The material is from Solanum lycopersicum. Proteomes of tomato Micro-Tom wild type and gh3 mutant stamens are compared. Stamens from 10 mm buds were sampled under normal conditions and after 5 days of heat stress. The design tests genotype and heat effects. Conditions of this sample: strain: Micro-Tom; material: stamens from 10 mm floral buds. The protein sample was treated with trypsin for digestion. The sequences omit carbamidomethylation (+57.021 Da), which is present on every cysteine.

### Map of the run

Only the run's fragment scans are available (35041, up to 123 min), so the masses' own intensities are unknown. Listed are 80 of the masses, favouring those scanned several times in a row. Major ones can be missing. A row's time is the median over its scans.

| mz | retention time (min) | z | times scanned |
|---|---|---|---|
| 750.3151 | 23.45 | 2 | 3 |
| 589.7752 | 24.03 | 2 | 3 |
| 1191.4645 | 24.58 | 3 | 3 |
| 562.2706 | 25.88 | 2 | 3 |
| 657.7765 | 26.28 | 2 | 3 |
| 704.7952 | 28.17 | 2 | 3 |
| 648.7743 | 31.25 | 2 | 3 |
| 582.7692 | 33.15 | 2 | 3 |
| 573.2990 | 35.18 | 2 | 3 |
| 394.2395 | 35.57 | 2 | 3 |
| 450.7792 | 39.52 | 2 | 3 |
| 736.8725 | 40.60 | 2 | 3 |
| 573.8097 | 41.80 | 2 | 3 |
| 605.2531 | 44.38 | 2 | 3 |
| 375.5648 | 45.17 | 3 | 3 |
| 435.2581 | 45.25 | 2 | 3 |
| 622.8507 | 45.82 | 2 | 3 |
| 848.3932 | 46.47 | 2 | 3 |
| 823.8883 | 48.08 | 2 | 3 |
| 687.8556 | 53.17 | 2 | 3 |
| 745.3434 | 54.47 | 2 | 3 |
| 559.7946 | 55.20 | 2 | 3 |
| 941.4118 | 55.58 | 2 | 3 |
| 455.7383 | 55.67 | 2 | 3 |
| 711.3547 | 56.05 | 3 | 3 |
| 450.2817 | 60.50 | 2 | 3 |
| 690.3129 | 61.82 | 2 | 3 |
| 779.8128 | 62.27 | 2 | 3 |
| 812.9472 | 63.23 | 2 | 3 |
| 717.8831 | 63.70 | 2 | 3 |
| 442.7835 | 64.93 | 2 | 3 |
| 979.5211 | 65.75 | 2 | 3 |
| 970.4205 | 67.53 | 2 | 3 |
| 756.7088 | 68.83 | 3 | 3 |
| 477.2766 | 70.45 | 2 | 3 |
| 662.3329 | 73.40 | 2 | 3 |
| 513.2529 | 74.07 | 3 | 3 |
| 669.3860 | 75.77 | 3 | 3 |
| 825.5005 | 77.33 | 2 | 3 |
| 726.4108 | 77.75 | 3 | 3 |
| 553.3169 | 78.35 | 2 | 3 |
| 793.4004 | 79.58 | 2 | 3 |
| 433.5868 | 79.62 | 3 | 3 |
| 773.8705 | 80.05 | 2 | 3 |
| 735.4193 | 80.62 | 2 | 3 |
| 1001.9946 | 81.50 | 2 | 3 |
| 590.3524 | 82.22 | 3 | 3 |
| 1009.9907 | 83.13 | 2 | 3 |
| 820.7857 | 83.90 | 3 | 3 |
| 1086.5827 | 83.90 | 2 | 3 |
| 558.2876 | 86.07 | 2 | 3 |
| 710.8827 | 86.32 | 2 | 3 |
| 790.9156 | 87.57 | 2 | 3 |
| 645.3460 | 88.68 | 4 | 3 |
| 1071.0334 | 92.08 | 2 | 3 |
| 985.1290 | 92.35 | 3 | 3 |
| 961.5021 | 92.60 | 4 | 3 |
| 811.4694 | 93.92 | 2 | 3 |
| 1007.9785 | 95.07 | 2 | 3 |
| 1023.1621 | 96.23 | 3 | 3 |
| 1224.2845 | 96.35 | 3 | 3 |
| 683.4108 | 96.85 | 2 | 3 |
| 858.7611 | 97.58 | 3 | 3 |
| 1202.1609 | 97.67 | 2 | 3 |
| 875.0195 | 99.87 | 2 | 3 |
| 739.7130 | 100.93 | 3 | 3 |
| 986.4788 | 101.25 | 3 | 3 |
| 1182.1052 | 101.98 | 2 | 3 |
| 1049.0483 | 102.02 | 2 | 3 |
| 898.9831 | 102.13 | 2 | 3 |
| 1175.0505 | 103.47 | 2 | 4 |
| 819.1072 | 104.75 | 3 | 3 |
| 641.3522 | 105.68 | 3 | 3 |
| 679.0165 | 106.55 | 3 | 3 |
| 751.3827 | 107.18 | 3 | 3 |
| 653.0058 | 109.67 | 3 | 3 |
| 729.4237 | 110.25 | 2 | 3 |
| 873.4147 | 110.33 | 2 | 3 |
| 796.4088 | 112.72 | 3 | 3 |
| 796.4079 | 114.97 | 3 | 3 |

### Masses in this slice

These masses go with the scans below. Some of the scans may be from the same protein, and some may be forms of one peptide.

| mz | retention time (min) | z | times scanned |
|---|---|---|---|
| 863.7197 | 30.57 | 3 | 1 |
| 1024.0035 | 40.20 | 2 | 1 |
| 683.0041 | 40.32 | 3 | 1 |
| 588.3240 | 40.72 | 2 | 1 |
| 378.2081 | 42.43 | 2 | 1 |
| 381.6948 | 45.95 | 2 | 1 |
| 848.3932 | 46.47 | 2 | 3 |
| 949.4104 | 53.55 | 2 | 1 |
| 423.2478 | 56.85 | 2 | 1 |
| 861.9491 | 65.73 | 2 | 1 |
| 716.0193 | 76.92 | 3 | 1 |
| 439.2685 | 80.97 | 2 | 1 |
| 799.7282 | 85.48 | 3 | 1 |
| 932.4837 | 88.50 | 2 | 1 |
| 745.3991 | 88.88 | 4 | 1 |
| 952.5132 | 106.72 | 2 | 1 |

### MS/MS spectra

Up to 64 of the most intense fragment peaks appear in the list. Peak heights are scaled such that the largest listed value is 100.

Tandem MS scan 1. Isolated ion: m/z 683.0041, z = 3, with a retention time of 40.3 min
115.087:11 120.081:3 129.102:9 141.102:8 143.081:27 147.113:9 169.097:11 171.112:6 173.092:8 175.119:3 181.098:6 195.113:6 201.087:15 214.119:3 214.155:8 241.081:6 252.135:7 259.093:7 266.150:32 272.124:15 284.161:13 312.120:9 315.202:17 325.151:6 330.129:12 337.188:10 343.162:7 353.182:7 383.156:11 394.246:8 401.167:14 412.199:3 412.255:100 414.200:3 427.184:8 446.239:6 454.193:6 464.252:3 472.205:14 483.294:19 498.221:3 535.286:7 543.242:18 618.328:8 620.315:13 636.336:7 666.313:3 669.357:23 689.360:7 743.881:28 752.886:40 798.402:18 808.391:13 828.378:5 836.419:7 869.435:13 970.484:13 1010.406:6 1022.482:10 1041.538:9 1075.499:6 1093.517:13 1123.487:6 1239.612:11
Suggested sequence: AAEEAAPPAPTATAEGEAPPAK
Reliability: very high
Protein: Uncharacterized protein (LOC101266666, A0A3Q7I593)
Peaks accounted for:
115.087 11 a2
120.081 3 none
129.102 9 y1-H2O
141.102 8 int. AP-CO
143.081 27 b2
147.113 9 y1
169.097 11 int. AP
171.112 6 none
173.092 8 int. TA
175.119 3 none
181.098 6 none
195.113 6 int. PP
201.087 15 int. AE
214.119 3 none
214.155 8 none
241.081 6 int. EE-H2O
252.135 7 none
259.093 7 int. EE
266.150 32 int. APP
272.124 15 b3
284.161 13 none
312.120 9 int. AEE-H2O
315.202 17 y3
325.151 6 none
330.129 12 int. AEE
337.188 10 int. AAPP
343.162 7 none
353.182 7 none
383.156 11 b4-H2O
394.246 8 y4-H2O
401.167 14 b4
412.199 3 none
412.255 100 y4
414.200 3 none
427.184 8 none
446.239 6 none
454.193 6 b5-H2O
464.252 3 int. PPAPT
472.205 14 b5
483.294 19 y5
498.221 3 none
535.286 7 int. PPAPTA
543.242 18 b6
618.328 8 none
620.315 13 y13++
636.336 7 none
666.313 3 none
669.357 23 y7
689.360 7 none
743.881 28 y16-H2O++
752.886 40 y16++
798.402 18 y8
808.391 13 b9
828.378 5 none
836.419 7 none
869.435 13 y9
970.484 13 y10
1010.406 6 none
1022.482 10 none
1041.538 9 none
1075.499 6 none
1093.517 13 none
1123.487 6 none
1239.612 11 y13

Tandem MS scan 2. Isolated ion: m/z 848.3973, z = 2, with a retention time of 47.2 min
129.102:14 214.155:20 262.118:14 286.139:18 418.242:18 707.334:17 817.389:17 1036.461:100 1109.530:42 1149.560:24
Suggested sequence: VADFNISNQSSDTAAR
Reliability: high
Protein: a variant or close relative of non-specific protein-tyrosine kinase (LOC101252374, A0A3Q7JFA9)
Peaks accounted for:
129.102 14 none
214.155 20 none
262.118 14 int. FN
286.139 18 b3
418.242 18 y4
707.334 17 y7
817.389 17 y8-H2O
1036.461 100 y10
1109.530 42 none
1149.560 24 y11

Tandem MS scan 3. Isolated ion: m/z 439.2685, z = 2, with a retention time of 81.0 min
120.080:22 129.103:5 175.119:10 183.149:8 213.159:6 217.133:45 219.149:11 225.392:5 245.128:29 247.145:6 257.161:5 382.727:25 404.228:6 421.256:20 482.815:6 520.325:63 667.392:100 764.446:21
Suggested sequence: LPFVFVR
Reliability: very high
Protein: L-arabinokinase (A0A494G8P7)
Peaks accounted for:
120.080 22 imm(F)
129.103 5 none
175.119 10 y1
183.149 8 a2
213.159 6 none
217.133 45 int. PF-CO
219.149 11 int. FV-CO
225.392 5 none
245.128 29 int. PF
247.145 6 int. FV
257.161 5 y2-NH3
382.727 25 y6++
404.228 6 y3-NH3
421.256 20 y3
482.815 6 none
520.325 63 y4
667.392 100 y5
764.446 21 y6

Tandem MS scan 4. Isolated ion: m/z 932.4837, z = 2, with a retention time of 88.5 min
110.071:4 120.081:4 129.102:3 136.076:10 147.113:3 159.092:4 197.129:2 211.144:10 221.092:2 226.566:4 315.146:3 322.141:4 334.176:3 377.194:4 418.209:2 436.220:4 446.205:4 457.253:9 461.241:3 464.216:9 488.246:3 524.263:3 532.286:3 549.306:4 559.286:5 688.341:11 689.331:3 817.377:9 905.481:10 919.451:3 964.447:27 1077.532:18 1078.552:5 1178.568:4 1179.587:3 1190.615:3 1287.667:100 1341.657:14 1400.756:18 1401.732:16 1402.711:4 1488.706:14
Suggested sequence: AATGYLPILFEGSSPGAGR
Reliability: high
Protein: L-arabinokinase (A0A494G8P7)
Peaks accounted for:
110.071 4 none
120.081 4 imm(F)
129.102 3 none
136.076 10 imm(Y)
147.113 3 none
159.092 4 none
197.129 2 none
211.144 10 int. LP
221.092 2 int. GY
226.566 4 none
315.146 3 none
322.141 4 int. TGY
334.176 3 int. GYL
377.194 4 none
418.209 2 none
436.220 4 a5
446.205 4 b5-H2O
457.253 9 y5
461.241 3 none
464.216 9 b5
488.246 3 none
524.263 3 none
532.286 3 none
549.306 4 none
559.286 5 b6-H2O
688.341 11 y8
689.331 3 none
817.377 9 y9
905.481 10 none
919.451 3 none
964.447 27 y10
1077.532 18 y11
1078.552 5 none
1178.568 4 none
1179.587 3 none
1190.615 3 y12
1287.667 100 y13
1341.657 14 none
1400.756 18 y14
1401.732 16 none
1402.711 4 none
1488.706 14 none

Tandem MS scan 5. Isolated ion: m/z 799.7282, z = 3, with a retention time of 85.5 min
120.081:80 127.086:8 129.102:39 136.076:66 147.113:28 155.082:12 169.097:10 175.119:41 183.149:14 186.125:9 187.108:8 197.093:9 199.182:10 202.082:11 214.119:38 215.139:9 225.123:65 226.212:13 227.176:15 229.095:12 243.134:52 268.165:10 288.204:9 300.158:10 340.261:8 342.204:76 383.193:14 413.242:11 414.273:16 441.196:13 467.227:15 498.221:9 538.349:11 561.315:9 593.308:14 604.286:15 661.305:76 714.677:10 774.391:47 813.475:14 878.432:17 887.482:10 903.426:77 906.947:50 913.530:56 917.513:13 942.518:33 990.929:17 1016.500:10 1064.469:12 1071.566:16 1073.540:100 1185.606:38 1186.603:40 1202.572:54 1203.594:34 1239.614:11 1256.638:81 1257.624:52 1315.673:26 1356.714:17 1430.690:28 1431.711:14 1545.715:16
Suggested sequence: VNNSGLGPLDDLEGIEIGHYER
Reliability: very high
Protein: Gamma-glutamylcyclotransferase family protein (LOC101250297, A0A3Q7G5Y5)
Peaks accounted for:
120.081 80 none
127.086 8 none
129.102 39 none
136.076 66 imm(Y)
147.113 28 none
155.082 12 none
169.097 10 none
175.119 41 y1
183.149 14 none
186.125 9 a2
187.108 8 none
197.093 9 b2-NH3
199.182 10 none
202.082 11 none
214.119 38 b2
215.139 9 none
225.123 65 none
226.212 13 none
227.176 15 none
229.095 12 none
243.134 52 none
268.165 10 int. LGP
288.204 9 none
300.158 10 int. LEG
340.261 8 none
342.204 76 none
383.193 14 int. GPLD
413.242 11 int. LEGI
414.273 16 none
441.196 13 int. PLDD
467.227 15 y3
498.221 9 none
538.349 11 none
561.315 9 none
593.308 14 none
604.286 15 y4
661.305 76 y5
714.677 10 none
774.391 47 y6
813.475 14 none
878.432 17 y15++
887.482 10 none
903.426 77 y7
906.947 50 y16++
913.530 56 none
917.513 13 none
942.518 33 none
990.929 17 none
1016.500 10 none
1064.469 12 none
1071.566 16 none
1073.540 100 y9
1185.606 38 none
1186.603 40 none
1202.572 54 y10
1203.594 34 none
1239.614 11 none
1256.638 81 none
1257.624 52 none
1315.673 26 y11
1356.714 17 none
1430.690 28 y12
1431.711 14 none
1545.715 16 y13

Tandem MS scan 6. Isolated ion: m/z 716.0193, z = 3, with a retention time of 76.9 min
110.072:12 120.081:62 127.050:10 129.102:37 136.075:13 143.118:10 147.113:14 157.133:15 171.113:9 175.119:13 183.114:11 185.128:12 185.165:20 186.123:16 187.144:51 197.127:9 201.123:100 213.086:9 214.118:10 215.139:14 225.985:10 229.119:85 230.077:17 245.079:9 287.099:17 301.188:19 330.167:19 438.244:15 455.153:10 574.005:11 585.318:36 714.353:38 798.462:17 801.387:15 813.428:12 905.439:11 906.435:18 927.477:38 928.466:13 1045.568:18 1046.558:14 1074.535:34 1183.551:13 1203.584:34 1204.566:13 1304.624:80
Suggested sequence: VETINDGITEFNVEFHGPK
Reliability: very high
Protein: E2 ubiquitin-conjugating enzyme (LOC101261295, K4DAP4)
Peaks accounted for:
110.072 12 imm(H)
120.081 62 imm(F)
127.050 10 none
129.102 37 y1-H2O
136.075 13 none
143.118 10 int. GI-CO
147.113 14 y1
157.133 15 none
171.113 9 int. GI
175.119 13 none
183.114 11 none
185.128 12 none
185.165 20 none
186.123 16 int. NV-CO
187.144 51 int. TI-CO
197.127 9 int. TI-H2O
201.123 100 a2
213.086 9 none
214.118 10 int. NV
215.139 14 int. TI
225.985 10 none
229.119 85 b2
230.077 17 int. ND
245.079 9 none
287.099 17 int. NDG
301.188 19 y3
330.167 19 b3
438.244 15 y4
455.153 10 none
574.005 11 none
585.318 36 y5
714.353 38 y6
798.462 17 none
801.387 15 none
813.428 12 y7
905.439 11 none
906.435 18 none
927.477 38 y8
928.466 13 none
1045.568 18 none
1046.558 14 none
1074.535 34 y9
1183.551 13 none
1203.584 34 y10
1204.566 13 none
1304.624 80 y11

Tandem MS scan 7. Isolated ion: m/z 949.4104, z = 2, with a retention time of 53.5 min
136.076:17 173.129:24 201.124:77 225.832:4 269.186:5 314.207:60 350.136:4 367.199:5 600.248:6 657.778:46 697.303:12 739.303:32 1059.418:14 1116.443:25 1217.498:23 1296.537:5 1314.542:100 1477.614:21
Suggested sequence: unassigned

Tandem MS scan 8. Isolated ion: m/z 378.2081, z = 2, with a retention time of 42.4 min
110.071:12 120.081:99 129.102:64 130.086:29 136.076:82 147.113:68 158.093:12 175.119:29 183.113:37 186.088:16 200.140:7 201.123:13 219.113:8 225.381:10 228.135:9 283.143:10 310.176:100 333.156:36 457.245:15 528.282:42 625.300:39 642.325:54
Suggested sequence: unidentified

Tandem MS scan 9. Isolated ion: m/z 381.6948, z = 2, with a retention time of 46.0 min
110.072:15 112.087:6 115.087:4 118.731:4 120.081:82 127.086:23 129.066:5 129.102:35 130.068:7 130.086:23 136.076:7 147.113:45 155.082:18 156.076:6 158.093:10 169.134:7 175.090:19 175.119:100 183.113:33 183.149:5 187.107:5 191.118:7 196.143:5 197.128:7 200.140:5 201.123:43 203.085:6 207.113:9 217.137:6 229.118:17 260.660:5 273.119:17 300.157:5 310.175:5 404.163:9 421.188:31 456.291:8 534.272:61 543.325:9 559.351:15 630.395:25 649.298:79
Suggested sequence: no peptide assigned

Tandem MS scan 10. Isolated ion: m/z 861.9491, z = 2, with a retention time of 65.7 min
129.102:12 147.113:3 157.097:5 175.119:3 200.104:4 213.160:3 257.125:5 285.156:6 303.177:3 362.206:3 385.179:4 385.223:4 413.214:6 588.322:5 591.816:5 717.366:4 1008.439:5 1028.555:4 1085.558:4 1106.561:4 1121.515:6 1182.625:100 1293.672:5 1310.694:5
Suggested sequence: GVQGAQPGPTLEWVQR
Reliability: very high
Protein: non-specific protein-tyrosine kinase (LOC101252374, A0A3Q7JFA9)
Peaks accounted for:
129.102 12 a2
147.113 3 none
157.097 5 b2
175.119 3 y1
200.104 4 int. AQ
213.160 3 none
257.125 5 int. QGA
285.156 6 b3
303.177 3 y2
362.206 3 none
385.179 4 int. QGAQ
385.223 4 y3-NH3
413.214 6 b5
588.322 5 y4
591.816 5 y10++
717.366 4 y5
1008.439 5 none
1028.555 4 y8
1085.558 4 none
1106.561 4 none
1121.515 6 none
1182.625 100 y10
1293.672 5 none
1310.694 5 y11

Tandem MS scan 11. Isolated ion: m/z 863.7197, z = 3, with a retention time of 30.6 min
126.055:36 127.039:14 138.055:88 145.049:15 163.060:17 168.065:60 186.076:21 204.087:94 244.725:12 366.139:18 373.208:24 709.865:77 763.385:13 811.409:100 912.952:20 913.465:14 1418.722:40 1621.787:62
Suggested sequence: none found

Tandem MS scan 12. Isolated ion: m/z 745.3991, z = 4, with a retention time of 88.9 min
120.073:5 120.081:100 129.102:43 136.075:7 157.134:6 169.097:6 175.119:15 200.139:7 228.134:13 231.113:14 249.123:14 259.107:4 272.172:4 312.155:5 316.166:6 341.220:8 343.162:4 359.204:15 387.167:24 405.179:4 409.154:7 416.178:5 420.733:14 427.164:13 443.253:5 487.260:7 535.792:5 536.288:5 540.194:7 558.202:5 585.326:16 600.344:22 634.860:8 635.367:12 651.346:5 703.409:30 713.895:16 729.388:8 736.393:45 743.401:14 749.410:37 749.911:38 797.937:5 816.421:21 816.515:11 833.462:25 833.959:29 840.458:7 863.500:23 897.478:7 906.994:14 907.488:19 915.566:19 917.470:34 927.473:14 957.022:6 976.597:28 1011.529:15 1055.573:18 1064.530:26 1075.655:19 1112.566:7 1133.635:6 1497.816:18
Suggested sequence: NLILAGHDVHVVTGAPAFVFTSEIQSPR as its M+3 isotope
Reliability: very high
Protein: L-arabinokinase (A0A494G8P7)
Peaks accounted for:
120.073 5 none
120.081 100 imm(F)
129.102 43 none
136.075 7 none
157.134 6 none
169.097 6 int. AP
175.119 15 y1
200.139 7 a2
228.134 13 b2
231.113 14 int. FT-H2O
249.123 14 int. FT
259.107 4 none
272.172 4 y2
312.155 5 none
316.166 6 int. PAF
341.220 8 b3
343.162 4 none
359.204 15 y3
387.167 24 none
405.179 4 none
409.154 7 none
416.178 5 none
420.733 14 none
427.164 13 none
443.253 5 none
487.260 7 y4
535.792 5 b10++
536.288 5 none
540.194 7 none
558.202 5 none
585.326 16 b11++
600.344 22 y5
634.860 8 b12++
635.367 12 b12++ 13C
651.346 5 none
703.409 30 none
713.895 16 b14++
729.388 8 y6
736.393 45 none
743.401 14 none
749.410 37 b15++
749.911 38 b15++ 13C
797.937 5 b16++
816.421 21 y7
816.515 11 none
833.462 25 b17++
833.959 29 b17++ 13C
840.458 7 none
863.500 23 none
897.478 7 none
906.994 14 b18++
907.488 19 b18++ 13C
915.566 19 none
917.470 34 y8
927.473 14 none
957.022 6 none
976.597 28 none
1011.529 15 none
1055.573 18 none
1064.530 26 y9
1075.655 19 none
1112.566 7 none
1133.635 6 none
1497.816 18 b15

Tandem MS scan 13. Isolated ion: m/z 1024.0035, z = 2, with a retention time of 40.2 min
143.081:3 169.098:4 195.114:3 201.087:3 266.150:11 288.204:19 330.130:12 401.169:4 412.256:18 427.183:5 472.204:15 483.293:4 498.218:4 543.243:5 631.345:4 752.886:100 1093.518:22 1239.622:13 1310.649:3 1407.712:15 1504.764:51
Same neutral mass as scan 1, in a different charge state and at about the same time. Recurring here: scan 1's b2, b4, b5, b6, y4, y5, y13 and y16++.
Suggested sequence: AAEEAAPPAPTATAEGEAPPAK
Reliability: high
Protein: Uncharacterized protein (LOC101266666, A0A3Q7I593)
Peaks accounted for:
143.081 3 b2
169.098 4 int. AP
195.114 3 int. PP
201.087 3 int. AE
266.150 11 int. APP
288.204 19 none
330.130 12 int. AEE
401.169 4 b4
412.256 18 y4
427.183 5 none
472.204 15 b5
483.293 4 y5
498.218 4 none
543.243 5 b6
631.345 4 none
752.886 100 y16++
1093.518 22 none
1239.622 13 y13
1310.649 3 y14
1407.712 15 y15
1504.764 51 y16

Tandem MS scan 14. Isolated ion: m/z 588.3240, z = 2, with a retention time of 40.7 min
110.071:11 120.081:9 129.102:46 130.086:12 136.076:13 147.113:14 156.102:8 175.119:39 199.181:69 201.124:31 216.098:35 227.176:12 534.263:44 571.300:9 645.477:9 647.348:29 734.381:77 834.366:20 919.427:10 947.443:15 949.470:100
Suggested sequence: LLSQSLSTNGR
Reliability: very high
Protein: L-arabinokinase (A0A494G8P7)
Peaks accounted for:
110.071 11 none
120.081 9 none
129.102 46 none
130.086 12 none
136.076 13 none
147.113 14 none
156.102 8 none
175.119 39 y1
199.181 69 a2
201.124 31 int. LS
216.098 35 int. SQ
227.176 12 b2
534.263 44 y5
571.300 9 none
645.477 9 none
647.348 29 y6
734.381 77 y7
834.366 20 none
919.427 10 none
947.443 15 none
949.470 100 y9

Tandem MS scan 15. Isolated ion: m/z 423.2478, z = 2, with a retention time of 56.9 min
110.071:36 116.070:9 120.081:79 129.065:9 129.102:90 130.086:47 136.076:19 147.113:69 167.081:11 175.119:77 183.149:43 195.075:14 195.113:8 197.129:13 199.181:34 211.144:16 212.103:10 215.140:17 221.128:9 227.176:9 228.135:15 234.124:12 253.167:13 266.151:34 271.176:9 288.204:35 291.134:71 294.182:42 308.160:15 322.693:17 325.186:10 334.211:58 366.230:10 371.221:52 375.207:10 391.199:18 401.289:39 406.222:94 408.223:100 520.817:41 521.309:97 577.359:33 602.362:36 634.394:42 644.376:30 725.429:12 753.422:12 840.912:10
Suggested sequence: NPIINFK
Reliability: very high
Protein: Carboxypeptidase (LOC101250880, A0A3Q7G0N6)
Peaks accounted for:
110.071 36 none
116.070 9 none
120.081 79 imm(F)
129.065 9 none
129.102 90 y1-H2O
130.086 47 y1-NH3
136.076 19 none
147.113 69 y1
167.081 11 none
175.119 77 none
183.149 43 none
195.075 14 b2-NH3
195.113 8 none
197.129 13 none
199.181 34 none
211.144 16 none
212.103 10 b2
215.140 17 none
221.128 9 none
227.176 9 none
228.135 15 none
234.124 12 none
253.167 13 none
266.151 34 none
271.176 9 none
288.204 35 none
291.134 71 none
294.182 42 y2
308.160 15 b3-NH3
322.693 17 none
325.186 10 b3
334.211 58 none
366.230 10 y6++
371.221 52 none
375.207 10 int. INF
391.199 18 y3-NH3
401.289 39 none
406.222 94 none
408.223 100 y3
520.817 41 none
521.309 97 y4
577.359 33 none
602.362 36 none
634.394 42 y5
644.376 30 none
725.429 12 none
753.422 12 none
840.912 10 none

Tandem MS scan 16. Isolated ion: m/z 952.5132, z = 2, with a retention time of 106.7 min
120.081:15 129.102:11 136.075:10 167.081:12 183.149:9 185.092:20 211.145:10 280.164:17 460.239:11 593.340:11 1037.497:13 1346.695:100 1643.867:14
Suggested sequence: LFPSIPLVAEEDSAFLR
Reliability: high
Protein: PAP-specific phosphatase, mitochondrial (A0A3Q7F4H2)
Peaks accounted for:
120.081 15 imm(F)
129.102 11 none
136.075 10 none
167.081 12 int. PS-H2O
183.149 9 int. IP-CO
185.092 20 int. PS
211.145 10 int. IP
280.164 17 none
460.239 11 none
593.340 11 y5
1037.497 13 y9
1346.695 100 y12
1643.867 14 y15

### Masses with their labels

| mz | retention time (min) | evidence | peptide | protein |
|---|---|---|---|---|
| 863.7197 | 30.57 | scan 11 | not assigned | - |
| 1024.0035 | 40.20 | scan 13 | AAEEAAPPAPTATAEGEAPPAK | Uncharacterized protein (A0A3Q7I593) |
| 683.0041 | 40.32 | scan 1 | AAEEAAPPAPTATAEGEAPPAK | Uncharacterized protein (A0A3Q7I593) |
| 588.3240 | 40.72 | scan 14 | LLSQSLSTNGR | L-arabinokinase (A0A494G8P7) |
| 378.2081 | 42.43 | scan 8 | not assigned | - |
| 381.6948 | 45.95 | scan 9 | not assigned | - |
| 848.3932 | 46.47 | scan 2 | VADFNISNQSSDTAAR | a variant or close relative of non-specific protein-tyrosine kinase (A0A3Q7JFA9) |
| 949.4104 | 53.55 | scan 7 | not assigned | - |
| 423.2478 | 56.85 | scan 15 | NPIINFK | Carboxypeptidase (A0A3Q7G0N6) |
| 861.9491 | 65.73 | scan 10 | GVQGAQPGPTLEWVQR | non-specific protein-tyrosine kinase (A0A3Q7JFA9) |
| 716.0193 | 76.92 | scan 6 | VETINDGITEFNVEFHGPK | E2 ubiquitin-conjugating enzyme (K4DAP4) |
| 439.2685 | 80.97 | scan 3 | LPFVFVR | L-arabinokinase (A0A494G8P7) |
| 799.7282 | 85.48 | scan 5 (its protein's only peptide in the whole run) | VNNSGLGPLDDLEGIEIGHYER | Gamma-glutamylcyclotransferase family protein (A0A3Q7G5Y5) (rests on one peptide) |
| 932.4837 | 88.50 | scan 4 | AATGYLPILFEGSSPGAGR | L-arabinokinase (A0A494G8P7) |
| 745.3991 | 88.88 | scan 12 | NLILAGHDVHVVTGAPAFVFTSEIQSPR as its M+3 isotope | L-arabinokinase (A0A494G8P7) |
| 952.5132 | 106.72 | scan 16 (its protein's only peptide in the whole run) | LFPSIPLVAEEDSAFLR | PAP-specific phosphatase, mitochondrial (A0A3Q7F4H2) (rests on one peptide) |

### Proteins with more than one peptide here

- Scans 2 and 10: 2 peptides of non-specific protein-tyrosine kinase (LOC101252374, A0A3Q7JFA9) or of its close relatives.
- Scans 3, 4, 12 and 14: 4 peptides of L-arabinokinase (A0A494G8P7). These scans cover residues 37-64, 299-305, 789-799 and 982-1000 of its 1015 residues.